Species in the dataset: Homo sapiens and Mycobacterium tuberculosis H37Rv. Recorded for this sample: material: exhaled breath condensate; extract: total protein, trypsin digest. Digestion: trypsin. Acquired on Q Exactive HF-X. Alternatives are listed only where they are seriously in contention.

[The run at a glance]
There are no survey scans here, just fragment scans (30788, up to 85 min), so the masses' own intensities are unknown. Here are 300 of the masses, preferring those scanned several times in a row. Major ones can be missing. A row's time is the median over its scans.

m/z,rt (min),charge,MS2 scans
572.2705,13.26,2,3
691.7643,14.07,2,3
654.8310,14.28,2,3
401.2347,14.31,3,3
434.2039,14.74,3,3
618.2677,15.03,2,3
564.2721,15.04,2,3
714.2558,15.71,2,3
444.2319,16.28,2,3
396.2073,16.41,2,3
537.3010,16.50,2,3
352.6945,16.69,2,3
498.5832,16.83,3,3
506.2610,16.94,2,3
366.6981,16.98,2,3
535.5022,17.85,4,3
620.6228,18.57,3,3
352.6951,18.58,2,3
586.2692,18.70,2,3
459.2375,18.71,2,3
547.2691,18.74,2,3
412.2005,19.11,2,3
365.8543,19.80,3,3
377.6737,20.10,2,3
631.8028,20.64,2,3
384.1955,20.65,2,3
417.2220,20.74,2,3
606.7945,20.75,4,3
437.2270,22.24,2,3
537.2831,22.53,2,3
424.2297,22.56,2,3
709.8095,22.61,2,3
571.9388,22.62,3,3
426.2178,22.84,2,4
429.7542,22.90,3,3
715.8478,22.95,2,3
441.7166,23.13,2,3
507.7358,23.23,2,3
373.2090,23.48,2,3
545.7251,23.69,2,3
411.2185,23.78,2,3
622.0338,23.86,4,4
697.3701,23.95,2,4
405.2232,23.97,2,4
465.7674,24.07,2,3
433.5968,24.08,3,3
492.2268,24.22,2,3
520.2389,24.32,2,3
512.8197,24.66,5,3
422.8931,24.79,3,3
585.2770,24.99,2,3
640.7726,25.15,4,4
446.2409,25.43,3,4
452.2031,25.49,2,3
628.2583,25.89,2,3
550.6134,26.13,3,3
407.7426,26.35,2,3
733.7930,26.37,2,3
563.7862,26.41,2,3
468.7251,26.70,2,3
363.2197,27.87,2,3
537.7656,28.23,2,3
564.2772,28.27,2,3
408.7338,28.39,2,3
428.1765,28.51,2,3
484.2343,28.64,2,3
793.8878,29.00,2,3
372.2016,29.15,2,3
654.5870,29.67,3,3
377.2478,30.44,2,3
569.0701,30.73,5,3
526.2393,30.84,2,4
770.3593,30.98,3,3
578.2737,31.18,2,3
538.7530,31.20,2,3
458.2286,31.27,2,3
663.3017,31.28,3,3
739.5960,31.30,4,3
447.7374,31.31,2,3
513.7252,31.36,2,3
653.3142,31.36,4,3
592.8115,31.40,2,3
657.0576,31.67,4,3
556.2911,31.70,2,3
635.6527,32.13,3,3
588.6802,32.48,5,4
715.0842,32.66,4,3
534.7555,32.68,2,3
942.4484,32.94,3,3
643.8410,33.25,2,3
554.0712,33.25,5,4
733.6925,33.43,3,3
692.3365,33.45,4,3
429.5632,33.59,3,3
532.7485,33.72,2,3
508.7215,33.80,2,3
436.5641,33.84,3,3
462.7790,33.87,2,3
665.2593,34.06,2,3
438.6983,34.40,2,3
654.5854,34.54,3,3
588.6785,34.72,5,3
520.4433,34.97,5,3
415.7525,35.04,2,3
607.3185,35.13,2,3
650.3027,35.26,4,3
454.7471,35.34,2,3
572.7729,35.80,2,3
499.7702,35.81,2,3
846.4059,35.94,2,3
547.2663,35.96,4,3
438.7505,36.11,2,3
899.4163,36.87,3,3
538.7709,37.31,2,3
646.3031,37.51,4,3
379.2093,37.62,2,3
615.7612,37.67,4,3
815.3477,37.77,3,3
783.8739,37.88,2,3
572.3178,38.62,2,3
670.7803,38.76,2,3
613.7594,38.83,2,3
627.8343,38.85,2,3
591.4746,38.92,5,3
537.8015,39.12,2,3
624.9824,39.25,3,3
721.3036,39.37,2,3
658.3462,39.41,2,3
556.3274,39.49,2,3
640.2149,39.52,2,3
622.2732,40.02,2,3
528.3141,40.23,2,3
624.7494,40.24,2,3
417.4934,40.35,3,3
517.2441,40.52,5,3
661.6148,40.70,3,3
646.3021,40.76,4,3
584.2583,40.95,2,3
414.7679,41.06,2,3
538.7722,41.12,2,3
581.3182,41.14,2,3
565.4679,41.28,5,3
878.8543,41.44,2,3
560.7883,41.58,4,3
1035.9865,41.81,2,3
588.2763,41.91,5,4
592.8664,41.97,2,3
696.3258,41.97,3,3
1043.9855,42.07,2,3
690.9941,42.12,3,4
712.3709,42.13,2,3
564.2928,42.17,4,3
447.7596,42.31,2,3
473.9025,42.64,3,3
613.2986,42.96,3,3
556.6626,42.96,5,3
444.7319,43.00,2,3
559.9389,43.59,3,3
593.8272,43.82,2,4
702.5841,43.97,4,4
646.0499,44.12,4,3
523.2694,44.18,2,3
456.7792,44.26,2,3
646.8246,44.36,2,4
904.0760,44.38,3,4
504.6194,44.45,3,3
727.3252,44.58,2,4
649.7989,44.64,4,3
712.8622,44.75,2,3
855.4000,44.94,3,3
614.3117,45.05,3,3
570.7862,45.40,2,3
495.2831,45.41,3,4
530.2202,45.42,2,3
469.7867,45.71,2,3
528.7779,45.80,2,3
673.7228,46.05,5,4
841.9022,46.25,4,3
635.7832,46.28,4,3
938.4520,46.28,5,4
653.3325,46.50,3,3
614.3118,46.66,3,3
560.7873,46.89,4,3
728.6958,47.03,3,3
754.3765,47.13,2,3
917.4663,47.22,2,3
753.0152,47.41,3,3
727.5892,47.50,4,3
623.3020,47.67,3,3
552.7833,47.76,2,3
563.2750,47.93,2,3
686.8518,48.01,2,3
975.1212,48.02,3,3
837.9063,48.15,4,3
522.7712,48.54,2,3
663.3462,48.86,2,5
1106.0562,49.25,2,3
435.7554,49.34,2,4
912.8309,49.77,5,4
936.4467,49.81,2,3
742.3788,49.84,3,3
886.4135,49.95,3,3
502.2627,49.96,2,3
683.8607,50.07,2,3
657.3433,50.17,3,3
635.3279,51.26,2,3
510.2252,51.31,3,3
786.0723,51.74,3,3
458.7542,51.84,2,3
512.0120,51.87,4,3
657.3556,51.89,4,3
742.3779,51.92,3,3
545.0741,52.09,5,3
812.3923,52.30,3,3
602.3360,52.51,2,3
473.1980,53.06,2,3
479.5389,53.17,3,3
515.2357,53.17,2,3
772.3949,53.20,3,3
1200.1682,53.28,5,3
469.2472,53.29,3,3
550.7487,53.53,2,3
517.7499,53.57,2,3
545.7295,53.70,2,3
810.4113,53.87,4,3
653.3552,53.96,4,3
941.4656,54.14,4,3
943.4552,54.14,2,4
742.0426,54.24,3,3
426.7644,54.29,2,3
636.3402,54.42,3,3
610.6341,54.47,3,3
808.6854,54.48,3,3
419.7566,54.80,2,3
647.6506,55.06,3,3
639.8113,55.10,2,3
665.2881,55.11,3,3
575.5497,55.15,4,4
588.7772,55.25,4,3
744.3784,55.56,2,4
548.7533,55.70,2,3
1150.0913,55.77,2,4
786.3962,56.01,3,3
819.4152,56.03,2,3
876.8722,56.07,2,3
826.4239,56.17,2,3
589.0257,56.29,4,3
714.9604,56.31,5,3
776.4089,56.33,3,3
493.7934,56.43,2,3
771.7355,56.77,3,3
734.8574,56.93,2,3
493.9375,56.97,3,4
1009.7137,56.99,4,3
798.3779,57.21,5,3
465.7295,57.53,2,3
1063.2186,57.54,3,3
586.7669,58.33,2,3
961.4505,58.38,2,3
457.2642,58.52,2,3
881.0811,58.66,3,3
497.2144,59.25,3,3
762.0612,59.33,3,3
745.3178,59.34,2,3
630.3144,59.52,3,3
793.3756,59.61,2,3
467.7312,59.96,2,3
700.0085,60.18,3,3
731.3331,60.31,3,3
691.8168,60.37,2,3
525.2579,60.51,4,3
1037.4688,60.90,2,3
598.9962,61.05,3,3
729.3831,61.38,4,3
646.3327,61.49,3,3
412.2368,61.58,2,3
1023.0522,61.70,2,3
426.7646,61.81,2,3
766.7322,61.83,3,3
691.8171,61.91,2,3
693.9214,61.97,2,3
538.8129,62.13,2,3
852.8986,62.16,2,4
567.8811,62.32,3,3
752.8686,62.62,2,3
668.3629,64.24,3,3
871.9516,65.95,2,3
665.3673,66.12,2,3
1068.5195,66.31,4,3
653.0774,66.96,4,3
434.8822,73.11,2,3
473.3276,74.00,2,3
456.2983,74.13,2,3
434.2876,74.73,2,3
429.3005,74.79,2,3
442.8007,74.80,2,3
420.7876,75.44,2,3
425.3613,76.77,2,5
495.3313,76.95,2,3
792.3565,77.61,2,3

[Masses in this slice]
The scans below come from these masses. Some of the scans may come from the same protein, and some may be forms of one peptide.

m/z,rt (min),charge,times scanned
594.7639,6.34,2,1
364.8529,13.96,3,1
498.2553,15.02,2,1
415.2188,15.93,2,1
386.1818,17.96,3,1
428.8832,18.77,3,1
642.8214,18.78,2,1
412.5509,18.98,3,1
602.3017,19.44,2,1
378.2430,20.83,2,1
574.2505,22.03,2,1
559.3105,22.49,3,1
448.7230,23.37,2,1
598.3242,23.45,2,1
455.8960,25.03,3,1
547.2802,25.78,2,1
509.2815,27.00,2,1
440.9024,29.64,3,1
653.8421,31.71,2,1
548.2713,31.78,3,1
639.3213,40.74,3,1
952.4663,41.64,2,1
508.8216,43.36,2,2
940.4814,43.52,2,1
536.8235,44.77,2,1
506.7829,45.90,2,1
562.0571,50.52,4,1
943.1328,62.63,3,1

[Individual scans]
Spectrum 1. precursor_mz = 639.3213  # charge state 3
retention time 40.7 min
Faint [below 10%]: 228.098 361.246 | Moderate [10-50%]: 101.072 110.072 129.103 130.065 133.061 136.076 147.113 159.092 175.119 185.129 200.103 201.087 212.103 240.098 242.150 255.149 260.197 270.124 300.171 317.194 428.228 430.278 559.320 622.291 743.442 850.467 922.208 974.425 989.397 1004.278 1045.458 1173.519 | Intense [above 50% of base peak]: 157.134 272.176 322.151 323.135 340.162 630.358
Assignment: ALSEGHTYDAQIAELAAR
Est. probability: 0.99
Other contenders: none
Identified fragments: 101.072 Q immonium, 110.072 H immonium, 136.076 Y immonium, 157.134 a2, 175.119 y1, 185.129 b2, 200.103 int(AQ), 201.087 int(AE), 242.150 int(QI), 300.171 y3-NH3, 317.194 y3, 430.278 y4, 559.320 y5, 630.358 y6, 743.442 y7, 974.425 b9, 1045.458 b10, 1173.519 b11

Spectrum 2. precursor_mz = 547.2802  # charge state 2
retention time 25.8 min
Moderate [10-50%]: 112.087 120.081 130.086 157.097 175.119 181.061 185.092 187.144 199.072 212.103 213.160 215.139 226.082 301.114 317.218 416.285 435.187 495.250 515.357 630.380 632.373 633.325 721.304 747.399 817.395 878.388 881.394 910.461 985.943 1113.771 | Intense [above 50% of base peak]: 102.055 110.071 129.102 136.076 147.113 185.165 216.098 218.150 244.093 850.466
Assignment: NEGYDVVVAK
Est. probability: 0.99
Other contenders: none
Identified fragments: 102.055 E immonium, 129.102 y1-H2O, 130.086 y1-NH3, 136.076 Y immonium, 147.113 y1, 216.098 a2, 218.150 y2, 226.082 b2-H2O, 244.093 b2, 301.114 b3, 317.218 y3, 416.285 y4, 435.187 int(GYDV), 515.357 y5, 630.380 y6, 850.466 y8

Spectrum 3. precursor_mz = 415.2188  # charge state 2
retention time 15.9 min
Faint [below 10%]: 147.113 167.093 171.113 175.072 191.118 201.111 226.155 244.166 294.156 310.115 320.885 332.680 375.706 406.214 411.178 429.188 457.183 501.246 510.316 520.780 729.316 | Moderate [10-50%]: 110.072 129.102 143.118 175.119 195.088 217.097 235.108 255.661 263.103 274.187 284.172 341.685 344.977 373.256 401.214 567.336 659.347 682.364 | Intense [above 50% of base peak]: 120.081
Assignment: FDGHVVR
Est. probability: 0.99
Other contenders: none
Identified fragments: 110.072 H immonium, 120.081 F immonium, 167.093 int(GH-CO), 175.119 y1, 195.088 int(GH), 235.108 a2, 255.661 y4²⁺, 263.103 b2, 274.187 y2, 284.172 y5²⁺, 294.156 int(GHV), 310.115 int(DGH), 332.680 y6-H2O²⁺, 341.685 y6²⁺, 373.256 y3, 406.214 parent-H2O²⁺, 429.188 a4, 457.183 b4, 510.316 y4, 567.336 y5, 682.364 y6

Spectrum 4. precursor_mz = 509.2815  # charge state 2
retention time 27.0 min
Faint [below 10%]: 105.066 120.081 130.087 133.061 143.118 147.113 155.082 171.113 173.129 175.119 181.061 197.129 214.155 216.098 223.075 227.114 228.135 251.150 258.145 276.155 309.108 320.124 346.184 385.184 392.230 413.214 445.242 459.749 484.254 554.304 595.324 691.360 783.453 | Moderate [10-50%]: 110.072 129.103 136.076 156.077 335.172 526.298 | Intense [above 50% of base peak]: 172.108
Assignment: VAGVHFLM[Oxidation]K
Est. probability: 0.99
Other contenders: none
Identified fragments: 110.072 H immonium, 120.081 F immonium, 129.103 y1-H2O, 130.087 y1-NH3, 143.118 a2, 147.113 y1, 171.113 b2, 228.135 b3, 346.184 y5²⁺, 459.749 y8²⁺, 554.304 y4, 691.360 y5, 783.453 y7-CH4SO

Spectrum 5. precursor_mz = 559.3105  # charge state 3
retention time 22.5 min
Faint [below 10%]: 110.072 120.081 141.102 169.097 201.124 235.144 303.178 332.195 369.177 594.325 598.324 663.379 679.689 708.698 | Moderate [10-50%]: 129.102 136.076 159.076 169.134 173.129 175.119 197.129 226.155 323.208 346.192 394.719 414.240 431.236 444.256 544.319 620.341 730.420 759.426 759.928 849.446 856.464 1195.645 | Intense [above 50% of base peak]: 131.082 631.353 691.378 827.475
Assignment: SAPPKPAEAPVSLQQR
Est. probability: 0.99
Other contenders: none
Identified fragments: 131.082 a2, 141.102 int(AP-CO), 159.076 b2, 169.097 int(AP), 169.134 int(PV-CO), 173.129 int(SL-CO), 175.119 y1, 197.129 int(PV), 201.124 int(SL), 226.155 int(PK), 303.178 y2, 323.208 int(PPK), 369.177 int(PAEA), 414.240 y7²⁺, 431.236 y3, 544.319 y4, 594.325 int(PKPAEA), 598.324 y11²⁺, 620.341 int(PPKPAE), 631.353 y5, 730.420 y6, 759.426 y14²⁺, 759.928 y14²⁺ isotope, 827.475 y7, 849.446 b9, 1195.645 y11

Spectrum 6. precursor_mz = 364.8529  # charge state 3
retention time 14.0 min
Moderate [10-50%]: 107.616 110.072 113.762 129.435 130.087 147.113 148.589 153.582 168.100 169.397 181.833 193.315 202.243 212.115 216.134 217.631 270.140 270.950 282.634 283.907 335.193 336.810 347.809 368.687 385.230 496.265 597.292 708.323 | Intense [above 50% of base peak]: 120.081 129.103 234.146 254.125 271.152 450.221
Assignment: NRPQFDTSK
Est. probability: 0.99
Other contenders: none
Identified fragments: 120.081 F immonium, 129.103 y1-H2O, 130.087 y1-NH3, 147.113 y1, 168.100 y3²⁺, 216.134 y2-H2O, 234.146 y2, 254.125 b2-NH3, 271.152 b2, 335.193 y3, 450.221 y4, 496.265 b4, 597.292 y5, 708.323 y6-NH3

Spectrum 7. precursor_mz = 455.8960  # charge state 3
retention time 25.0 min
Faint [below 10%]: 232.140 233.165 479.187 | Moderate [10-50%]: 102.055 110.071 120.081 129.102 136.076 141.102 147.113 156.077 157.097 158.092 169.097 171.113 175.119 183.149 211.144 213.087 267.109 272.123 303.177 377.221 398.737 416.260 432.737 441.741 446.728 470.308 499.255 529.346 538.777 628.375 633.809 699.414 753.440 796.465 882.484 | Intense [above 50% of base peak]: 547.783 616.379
Assignment: VGDPDEHSLLAGR
Est. probability: 0.99
Other contenders: none
Identified fragments: 102.055 E immonium, 110.071 H immonium, 129.102 a2, 157.097 b2, 158.092 y1-NH3, 175.119 y1, 213.087 int(DP), 232.140 y2, 267.109 int(EH), 272.123 b3, 303.177 y3, 377.221 y7²⁺, 416.260 y4, 432.737 y8-H2O²⁺, 441.741 y8²⁺, 479.187 int(PDEH), 499.255 y9²⁺, 529.346 y5, 538.777 y10-H2O²⁺, 547.783 y10²⁺, 616.379 y6, 633.809 y12²⁺, 753.440 y7, 882.484 y8

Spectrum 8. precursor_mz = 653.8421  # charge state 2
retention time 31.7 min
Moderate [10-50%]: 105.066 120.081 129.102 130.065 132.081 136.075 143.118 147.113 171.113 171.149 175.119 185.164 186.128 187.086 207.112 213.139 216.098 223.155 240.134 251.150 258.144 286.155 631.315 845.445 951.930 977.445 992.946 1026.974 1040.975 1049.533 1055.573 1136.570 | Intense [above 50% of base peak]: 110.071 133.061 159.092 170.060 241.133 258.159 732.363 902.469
Assignment: VASFGLTEQQAR
Est. probability: 0.99
Other contenders: none
Identified fragments: 120.081 F immonium, 143.118 a2, 171.113 b2, 175.119 y1, 240.134 b3-H2O, 258.144 b3, 631.315 y5, 732.363 y6, 845.445 y7, 902.469 y8, 1049.533 y9, 1136.570 y10

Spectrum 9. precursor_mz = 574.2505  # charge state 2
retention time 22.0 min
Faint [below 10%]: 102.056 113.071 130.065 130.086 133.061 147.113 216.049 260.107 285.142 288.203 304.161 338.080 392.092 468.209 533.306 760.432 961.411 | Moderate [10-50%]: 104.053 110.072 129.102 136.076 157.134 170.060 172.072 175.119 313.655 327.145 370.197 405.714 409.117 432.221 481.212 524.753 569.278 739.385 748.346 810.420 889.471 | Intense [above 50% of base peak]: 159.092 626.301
Assignment: WC[Trioxidation]AIGHQER
Est. probability: 0.90
Other contenders: none
Identified fragments: 102.056 E immonium, 110.072 H immonium, 159.092 W immonium, 175.119 y1, 285.142 y4²⁺, 304.161 y2, 313.655 y5²⁺, 338.080 b2, 370.197 y6²⁺, 405.714 y7²⁺, 409.117 b3, 432.221 y3, 481.212 y8²⁺, 569.278 y4, 626.301 y5, 739.385 y6, 810.420 y7, 961.411 y8

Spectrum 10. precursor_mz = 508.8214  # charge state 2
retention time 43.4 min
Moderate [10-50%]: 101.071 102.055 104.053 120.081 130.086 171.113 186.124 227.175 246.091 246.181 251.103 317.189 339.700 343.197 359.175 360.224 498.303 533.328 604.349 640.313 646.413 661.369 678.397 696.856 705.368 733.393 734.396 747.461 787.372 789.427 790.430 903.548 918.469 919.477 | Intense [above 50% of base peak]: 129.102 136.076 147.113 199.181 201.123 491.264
Assignment: LGVTILTATK
Est. probability: 0.99
Other contenders: none
Identified fragments: 129.102 y1-H2O, 130.086 y1-NH3, 147.113 y1, 171.113 b2, 533.328 y5, 646.413 y6, 747.461 y7, 903.548 y9

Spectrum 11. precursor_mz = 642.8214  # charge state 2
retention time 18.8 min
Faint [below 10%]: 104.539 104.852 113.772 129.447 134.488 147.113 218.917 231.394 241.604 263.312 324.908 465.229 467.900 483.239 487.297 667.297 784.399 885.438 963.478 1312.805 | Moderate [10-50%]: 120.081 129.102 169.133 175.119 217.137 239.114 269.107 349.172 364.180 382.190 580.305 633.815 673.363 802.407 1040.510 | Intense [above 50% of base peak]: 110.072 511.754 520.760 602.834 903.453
Assignment: LMHTEGEIAGAR
Est. probability: 0.99
Other contenders: none
Identified fragments: 110.072 H immonium, 175.119 y1, 217.137 a2, 239.114 int(HT), 269.107 int(MH), 364.180 b3-H2O, 382.190 b3, 465.229 b4-H2O, 483.239 b4, 487.297 y5, 511.754 y10-H2O²⁺, 520.760 y10²⁺, 633.815 parent-H2O²⁺, 673.363 y7, 784.399 y8-H2O, 802.407 y8, 885.438 y9-H2O, 903.453 y9, 1040.510 y10

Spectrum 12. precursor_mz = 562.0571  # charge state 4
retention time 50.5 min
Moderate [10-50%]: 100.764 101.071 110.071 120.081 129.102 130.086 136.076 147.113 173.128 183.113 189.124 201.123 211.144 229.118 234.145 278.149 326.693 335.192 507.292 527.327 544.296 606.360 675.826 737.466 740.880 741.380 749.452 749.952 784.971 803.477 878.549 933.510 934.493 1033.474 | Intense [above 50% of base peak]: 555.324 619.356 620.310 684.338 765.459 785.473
Compared with scan 6, the neutral mass is about 1152.66 Da heavier. Shared peaks include that scan's y1, y2 and y3.
Assignment: VRDLAPLLQFNRPQFDTSK
Est. probability: 0.90
Other contenders: none
Identified fragments: 101.071 Q immonium, 120.081 b2-NH3²⁺, 129.102 y1-H2O, 130.086 y1-NH3, 147.113 y1, 201.123 int(DL-CO), 211.144 int(PL), 229.118 int(DL), 234.145 y2, 326.693 b6²⁺, 335.192 y3, 527.327 a5, 555.324 b5, 620.310 y10²⁺, 675.826 y11-NH3²⁺, 684.338 y11²⁺, 737.466 a7, 740.880 y12²⁺, 741.380 y12²⁺ isotope, 765.459 b7, 878.549 b8

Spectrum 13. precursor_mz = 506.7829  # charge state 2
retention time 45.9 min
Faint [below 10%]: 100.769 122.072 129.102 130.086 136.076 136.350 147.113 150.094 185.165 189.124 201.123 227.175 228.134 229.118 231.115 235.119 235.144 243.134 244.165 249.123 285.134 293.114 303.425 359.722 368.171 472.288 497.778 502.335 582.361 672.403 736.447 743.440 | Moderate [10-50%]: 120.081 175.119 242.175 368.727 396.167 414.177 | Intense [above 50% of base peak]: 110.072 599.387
Assignment: EFHPTILR
Est. probability: 0.98
Other contenders: none
Identified fragments: 110.072 H immonium, 120.081 F immonium, 175.119 y1, 227.175 int(IL), 235.119 int(HP), 249.123 a2, 285.134 int(FH), 359.722 y6-H2O²⁺, 368.727 y6²⁺, 396.167 b3-H2O, 414.177 b3, 497.778 parent-H2O²⁺, 502.335 y4, 582.361 y5-NH3, 599.387 y5, 736.447 y6

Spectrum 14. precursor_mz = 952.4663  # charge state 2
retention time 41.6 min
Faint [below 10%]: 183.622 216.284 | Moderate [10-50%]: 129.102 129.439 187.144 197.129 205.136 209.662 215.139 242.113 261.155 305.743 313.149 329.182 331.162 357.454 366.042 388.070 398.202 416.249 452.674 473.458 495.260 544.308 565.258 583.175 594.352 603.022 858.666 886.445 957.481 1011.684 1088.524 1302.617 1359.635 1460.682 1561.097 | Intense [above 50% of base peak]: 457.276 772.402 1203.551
Assignment: ITGTATGVDMANPMSPVNK
Est. probability: 0.99
Other contenders: none
Identified fragments: 129.102 y1-H2O, 187.144 a2, 197.129 b2-H2O, 215.139 b2, 261.155 y2, 329.182 int(ATGV), 331.162 int(TGTA), 398.202 int(SPVN), 457.276 y4, 544.308 y5, 772.402 y7, 886.445 y8, 957.481 y9, 1088.524 y10, 1203.551 y11, 1302.617 y12, 1359.635 y13, 1460.682 y14

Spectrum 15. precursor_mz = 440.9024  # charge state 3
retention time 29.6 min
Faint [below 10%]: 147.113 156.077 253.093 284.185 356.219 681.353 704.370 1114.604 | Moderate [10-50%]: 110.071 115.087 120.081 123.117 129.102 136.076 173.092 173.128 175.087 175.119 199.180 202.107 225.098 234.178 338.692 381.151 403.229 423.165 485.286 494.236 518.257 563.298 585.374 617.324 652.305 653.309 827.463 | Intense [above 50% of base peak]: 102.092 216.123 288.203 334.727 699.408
Assignment: LDHQPIVDDIR
Est. probability: 0.99
Other contenders: none
Identified fragments: 110.071 H immonium, 175.119 y1, 288.203 y2, 381.151 int(DHQ), 403.229 y3, 494.236 b4, 518.257 y4, 617.324 y5, 704.370 b6, 827.463 y7

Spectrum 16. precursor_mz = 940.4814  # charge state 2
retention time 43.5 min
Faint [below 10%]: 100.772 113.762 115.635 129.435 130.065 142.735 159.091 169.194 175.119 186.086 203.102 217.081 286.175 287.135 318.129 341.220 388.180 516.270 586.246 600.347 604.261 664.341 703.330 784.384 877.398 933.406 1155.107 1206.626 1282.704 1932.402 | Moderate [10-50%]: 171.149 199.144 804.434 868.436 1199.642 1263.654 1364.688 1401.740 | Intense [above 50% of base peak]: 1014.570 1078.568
Assignment: VVSETTGQPIGFGM[Oxidation]SVVR
Est. probability: 0.99
Other contenders: none
Identified fragments: 171.149 a2, 175.119 y1, 186.086 int(GQ), 199.144 b2, 203.102 int(TT), 217.081 int(SE), 286.175 b3, 287.135 int(TGQ), 318.129 int(SET), 388.180 int(TTGQ), 516.270 b5, 600.347 y6-CH4SO, 664.341 y6, 784.384 b8-H2O, 804.434 y8-CH4SO, 868.436 y8, 1014.570 y10-CH4SO, 1078.568 y10, 1206.626 y11, 1263.654 y12, 1364.688 y13, 1401.740 y14-CH4SO

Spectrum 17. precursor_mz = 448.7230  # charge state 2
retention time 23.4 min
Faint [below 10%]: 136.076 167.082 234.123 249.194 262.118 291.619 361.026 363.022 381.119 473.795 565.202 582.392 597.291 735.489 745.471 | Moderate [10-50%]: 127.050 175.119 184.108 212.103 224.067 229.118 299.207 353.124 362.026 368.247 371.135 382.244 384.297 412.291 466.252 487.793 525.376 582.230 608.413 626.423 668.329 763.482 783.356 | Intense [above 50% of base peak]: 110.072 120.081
Assignment: LDAMGHPR
Est. probability: 0.90
Other contenders: none
Identified fragments: 110.072 H immonium, 175.119 y1, 229.118 b2, 466.252 y4, 597.291 y5, 668.329 y6, 783.356 y7

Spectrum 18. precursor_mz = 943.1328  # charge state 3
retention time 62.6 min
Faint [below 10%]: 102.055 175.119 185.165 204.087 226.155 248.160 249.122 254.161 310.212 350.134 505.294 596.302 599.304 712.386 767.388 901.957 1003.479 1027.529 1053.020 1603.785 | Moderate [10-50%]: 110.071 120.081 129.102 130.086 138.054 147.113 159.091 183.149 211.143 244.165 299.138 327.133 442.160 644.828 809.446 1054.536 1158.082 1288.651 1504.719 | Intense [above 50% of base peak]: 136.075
Assignment: YYDAPIVSSDIVTDPHSSIFDSGLTK
Est. probability: 0.90
Other contenders: none
Identified fragments: 110.071 H immonium, 120.081 F immonium, 129.102 y1-H2O, 130.086 y1-NH3, 136.075 Y immonium, 147.113 y1, 183.149 int(PI-CO), 211.143 int(PI), 248.160 y2, 299.138 a2, 310.212 int(PIV), 327.133 b2, 350.134 int(YDA), 442.160 b3, 505.294 y5, 596.302 y11²⁺, 599.304 int(PIVSSD), 644.828 y12²⁺, 767.388 y7, 1003.479 y19²⁺, 1053.020 y20²⁺, 1054.536 y10, 1158.082 y22²⁺, 1288.651 y12, 1504.719 y14, 1603.785 y15

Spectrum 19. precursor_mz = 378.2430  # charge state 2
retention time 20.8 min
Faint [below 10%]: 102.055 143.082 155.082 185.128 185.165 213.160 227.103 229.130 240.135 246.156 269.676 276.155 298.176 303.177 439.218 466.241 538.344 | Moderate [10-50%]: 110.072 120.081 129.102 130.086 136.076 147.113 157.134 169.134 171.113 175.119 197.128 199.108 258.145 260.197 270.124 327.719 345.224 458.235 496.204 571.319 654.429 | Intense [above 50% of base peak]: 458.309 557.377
Assignment: TPVIVAR
Est. probability: 0.99
Other contenders: none
Identified fragments: 169.134 int(PV-CO), 171.113 a2, 175.119 y1, 185.165 int(VI-CO), 197.128 int(PV), 199.108 b2, 213.160 int(VI), 229.130 y2-NH3, 246.156 y2, 298.176 b3, 327.719 y6²⁺, 345.224 y3, 458.309 y4, 557.377 y5, 654.429 y6

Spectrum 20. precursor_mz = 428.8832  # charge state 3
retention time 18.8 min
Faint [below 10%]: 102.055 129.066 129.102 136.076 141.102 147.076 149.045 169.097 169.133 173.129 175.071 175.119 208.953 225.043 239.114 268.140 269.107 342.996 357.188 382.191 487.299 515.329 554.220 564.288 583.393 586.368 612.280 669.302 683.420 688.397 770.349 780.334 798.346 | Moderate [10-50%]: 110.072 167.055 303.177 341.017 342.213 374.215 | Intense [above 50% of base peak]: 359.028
The same neutral mass as scan 11, at another charge and at about the same time. Recurring here: scan 11's b3, y1 and y5.
Assignment: LMHTEGEIAGAR
Est. probability: 0.99
Other contenders: none
Identified fragments: 102.055 E immonium, 110.072 H immonium, 175.119 y1, 303.177 y3, 357.188 y4-NH3, 374.215 y4, 382.191 b3, 487.299 y5, 612.280 b5, 669.302 b6, 770.349 a7, 780.334 b7-H2O, 798.346 b7

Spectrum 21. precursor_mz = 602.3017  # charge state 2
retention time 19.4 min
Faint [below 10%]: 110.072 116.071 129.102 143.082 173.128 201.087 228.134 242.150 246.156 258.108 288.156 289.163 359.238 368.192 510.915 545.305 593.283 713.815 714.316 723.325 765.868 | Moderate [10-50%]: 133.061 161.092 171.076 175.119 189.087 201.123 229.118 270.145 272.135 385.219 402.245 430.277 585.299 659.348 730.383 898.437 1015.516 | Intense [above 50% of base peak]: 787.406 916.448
Assignment: STVEGANDALAR
Est. probability: 0.99
Other contenders: none
Identified fragments: 161.092 a2, 171.076 b2-H2O, 173.128 int(TV-CO), 175.119 y1, 189.087 b2, 201.123 int(TV), 229.118 int(VE), 246.156 y2, 258.108 int(EGA), 270.145 b3-H2O, 288.156 b3, 359.238 y3, 430.277 y4, 545.305 y5, 659.348 y6, 730.383 y7, 787.406 y8, 898.437 y9-H2O, 916.448 y9, 1015.516 y10

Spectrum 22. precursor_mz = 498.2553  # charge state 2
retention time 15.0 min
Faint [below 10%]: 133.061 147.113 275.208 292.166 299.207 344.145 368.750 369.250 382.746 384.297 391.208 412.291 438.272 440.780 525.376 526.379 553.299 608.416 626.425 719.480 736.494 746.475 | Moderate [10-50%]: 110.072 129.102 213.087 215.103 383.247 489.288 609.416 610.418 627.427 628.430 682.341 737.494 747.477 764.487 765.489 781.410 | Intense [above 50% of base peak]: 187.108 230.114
Assignment: DVVEDYKK
Est. probability: 0.99
Other contenders: none
Identified fragments: 129.102 y1-H2O, 147.113 y1, 187.108 a2, 215.103 b2, 275.208 y2, 344.145 int(VED), 391.208 y6²⁺, 438.272 y3, 553.299 y4, 682.341 y5, 781.410 y6

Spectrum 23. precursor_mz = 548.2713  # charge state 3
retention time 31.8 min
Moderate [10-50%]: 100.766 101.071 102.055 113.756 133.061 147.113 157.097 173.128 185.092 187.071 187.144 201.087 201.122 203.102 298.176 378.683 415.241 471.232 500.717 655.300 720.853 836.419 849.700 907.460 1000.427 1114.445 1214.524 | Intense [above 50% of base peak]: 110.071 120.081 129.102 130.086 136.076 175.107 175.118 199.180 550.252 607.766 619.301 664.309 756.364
Assignment: TTLIDVDEHTDVER
Est. probability: 0.99
Other contenders: none
Identified fragments: 102.055 E immonium, 110.071 H immonium, 175.107 a2, 175.118 y1, 185.092 b2-H2O, 203.102 b2, 298.176 b3-H2O, 378.683 y6²⁺, 500.717 y8²⁺, 550.252 y9²⁺, 607.766 y10²⁺, 619.301 y5, 655.300 y11-H2O²⁺, 664.309 y11²⁺, 720.853 y12²⁺, 756.364 y6, 1000.427 y8, 1214.524 y10

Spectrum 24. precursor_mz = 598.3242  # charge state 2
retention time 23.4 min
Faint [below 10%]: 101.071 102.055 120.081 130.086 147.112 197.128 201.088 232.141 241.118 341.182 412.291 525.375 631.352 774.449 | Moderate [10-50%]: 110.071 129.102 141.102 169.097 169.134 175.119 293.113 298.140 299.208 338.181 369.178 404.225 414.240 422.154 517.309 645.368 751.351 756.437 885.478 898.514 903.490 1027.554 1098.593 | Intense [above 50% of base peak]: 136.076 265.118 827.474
Relative to scan 5, this peptide measures about 480.28 Da lighter. Recurring here: that scan's y1, y5, y7 and y7²⁺. Moved by the same mass: scan 5's b9 to 369.178 (b4 here).
Assignment: PAEAPVSLQQR
Est. probability: 0.99
Other contenders: none
Identified fragments: 101.071 Q immonium, 102.055 E immonium, 141.102 a2, 169.097 b2, 169.134 int(PV-CO), 175.119 y1, 197.128 int(PV), 201.088 int(AE), 298.140 b3, 341.182 a4, 369.178 b4, 414.240 y7²⁺, 631.352 y5, 827.474 y7, 898.514 y8, 1027.554 y9, 1098.593 y10

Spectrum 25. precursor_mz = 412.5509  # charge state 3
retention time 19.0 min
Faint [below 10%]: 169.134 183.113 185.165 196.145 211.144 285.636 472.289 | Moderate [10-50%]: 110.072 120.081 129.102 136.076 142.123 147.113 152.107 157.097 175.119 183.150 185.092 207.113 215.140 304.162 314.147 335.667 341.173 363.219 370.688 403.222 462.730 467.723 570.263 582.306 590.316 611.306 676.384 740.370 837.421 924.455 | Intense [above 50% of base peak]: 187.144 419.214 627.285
Assignment: LTPSPLGHEER
Est. probability: 0.99
Other contenders: none
Identified fragments: 110.072 H immonium, 157.097 int(PS-CO), 175.119 y1, 183.150 int(PL-CO), 185.092 int(PS), 187.144 a2, 211.144 int(PL), 215.140 b2, 285.636 y4²⁺, 304.162 y2, 314.147 y5²⁺, 341.173 y9³⁺, 370.688 y6²⁺, 419.214 y7²⁺, 462.730 y8²⁺, 570.263 y4, 627.285 y5, 740.370 y6, 837.421 y7, 924.455 y8

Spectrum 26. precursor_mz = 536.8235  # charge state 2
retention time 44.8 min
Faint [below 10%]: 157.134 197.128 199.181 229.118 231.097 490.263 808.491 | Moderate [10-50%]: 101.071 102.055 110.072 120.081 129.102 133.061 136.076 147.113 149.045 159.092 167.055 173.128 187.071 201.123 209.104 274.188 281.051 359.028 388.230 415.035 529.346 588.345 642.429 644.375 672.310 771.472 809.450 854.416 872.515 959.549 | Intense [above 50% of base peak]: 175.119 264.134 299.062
Assignment: ISTEIIQLR
Est. probability: 0.95
Other contenders: none
Identified fragments: 101.071 Q immonium, 102.055 E immonium, 173.128 a2, 175.119 y1, 201.123 b2, 529.346 y4, 642.429 y5, 771.472 y6, 872.515 y7, 959.549 y8

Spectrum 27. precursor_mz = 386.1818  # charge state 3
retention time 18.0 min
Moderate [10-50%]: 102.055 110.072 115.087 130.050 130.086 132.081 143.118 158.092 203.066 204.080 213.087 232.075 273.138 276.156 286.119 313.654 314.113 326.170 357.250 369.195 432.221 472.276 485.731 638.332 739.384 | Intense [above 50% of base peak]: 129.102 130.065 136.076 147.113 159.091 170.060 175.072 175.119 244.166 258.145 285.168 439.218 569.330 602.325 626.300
Relative to scan 9, the neutral mass is about 9.04 Da heavier. Shared peaks include that scan's y1, y3, y5, y5²⁺ and y6. Moved by the same mass, divided by the ion's charge: that scan's y8²⁺ to 485.731.
Assignment: WC[Carbamidomethyl]AIGHQER
Est. probability: 0.99
Other contenders: none
Identified fragments: 102.055 E immonium, 110.072 H immonium, 158.092 y1-NH3, 159.091 W immonium, 175.119 y1, 313.654 y5²⁺, 432.221 y3, 485.731 y8²⁺, 626.300 y5, 739.384 y6

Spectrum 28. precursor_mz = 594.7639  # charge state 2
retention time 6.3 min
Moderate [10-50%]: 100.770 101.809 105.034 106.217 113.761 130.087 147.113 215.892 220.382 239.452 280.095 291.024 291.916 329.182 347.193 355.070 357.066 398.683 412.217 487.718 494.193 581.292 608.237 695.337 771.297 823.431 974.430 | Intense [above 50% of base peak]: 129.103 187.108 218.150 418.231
Assignment: DVC[Trioxidation]KNYAEAK
Est. probability: 0.90
Other contenders: none
Identified fragments: 129.103 y1-H2O, 130.087 y1-NH3, 147.113 y1, 187.108 a2, 218.150 y2, 280.095 int(C[Trioxidation]K), 329.182 y3-H2O, 347.193 y3, 412.217 y7²⁺, 418.231 y4, 487.718 y8²⁺, 494.193 b4, 581.292 y5, 608.237 b5, 695.337 y6, 771.297 b6, 823.431 y7, 974.430 y8

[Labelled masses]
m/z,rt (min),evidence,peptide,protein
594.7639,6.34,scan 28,DVC[Trioxidation]KNYAEAK,ALB
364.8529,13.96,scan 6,NRPQFDTSK,lldD
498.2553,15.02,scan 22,DVVEDYKK,KRT71 (or a close relative)
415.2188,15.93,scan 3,FDGHVVR,Rv0106
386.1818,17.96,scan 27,WC[Carbamidomethyl]AIGHQER,-
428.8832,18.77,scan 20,LMHTEGEIAGAR,lldD
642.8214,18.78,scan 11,LMHTEGEIAGAR,lldD
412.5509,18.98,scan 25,LTPSPLGHEER,mas
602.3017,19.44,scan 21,STVEGANDALAR,hns
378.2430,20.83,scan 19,TPVIVAR,Rv2623 (or a close relative)
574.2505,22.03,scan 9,WC[Trioxidation]AIGHQER,-
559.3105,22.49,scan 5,SAPPKPAEAPVSLQQR,hns
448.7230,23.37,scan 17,LDAMGHPR,lldD
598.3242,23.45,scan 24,PAEAPVSLQQR,hns
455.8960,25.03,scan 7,VGDPDEHSLLAGR,mas
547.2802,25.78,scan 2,NEGYDVVVAK,lpdC
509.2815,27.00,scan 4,VAGVHFLM[Oxidation]K,lpdC
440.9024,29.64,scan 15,LDHQPIVDDIR,fadD32
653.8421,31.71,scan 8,VASFGLTEQQAR,lpdC
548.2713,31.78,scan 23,TTLIDVDEHTDVER,mas
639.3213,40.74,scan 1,ALSEGHTYDAQIAELAAR,tal
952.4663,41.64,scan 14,ITGTATGVDMANPMSPVNK,lpqH
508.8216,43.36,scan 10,LGVTILTATK,lpdC
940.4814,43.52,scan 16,VVSETTGQPIGFGM[Oxidation]SVVR,pra
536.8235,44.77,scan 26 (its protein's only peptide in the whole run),ISTEIIQLR,Conserved protein (P71897) (rests on one peptide)
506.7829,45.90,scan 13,EFHPTILR,lldD
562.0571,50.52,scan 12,VRDLAPLLQFNRPQFDTSK,lldD
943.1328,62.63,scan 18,YYDAPIVSSDIVTDPHSSIFDSGLTK,gap

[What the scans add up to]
- Scans 2, 4, 8 and 10: 4 peptides of Dihydrolipoyl dehydrogenase (lpdC, P9WHH9, Mycobacterium tuberculosis). These scans cover residues 94-102, 225-234 and 355-376 of its 464 residues.
- Scans 5, 21 and 24: 3 peptides of Histone-like protein Rv3852 (hns, I6YHB0, Mycobacterium tuberculosis). These scans cover residues 54-69 and 89-100 of its 134 residues.
- Scans 6, 11, 12, 13, 17 and 20: 5 peptides of Putative L-lactate dehydrogenase (lldD, P9WND5, Mycobacterium tuberculosis). These scans cover residues 10-28, 77-84, 114-125 and 216-223 of its 414 residues.
- Scans 7, 23 and 25: 3 peptides of Probable multifunctional mycocerosic acid synthase membrane-associated Mas (mas, I6Y231, Mycobacterium tuberculosis). These scans cover residues 1283-1295, 1360-1373 and 1399-1409 of its 2111 residues.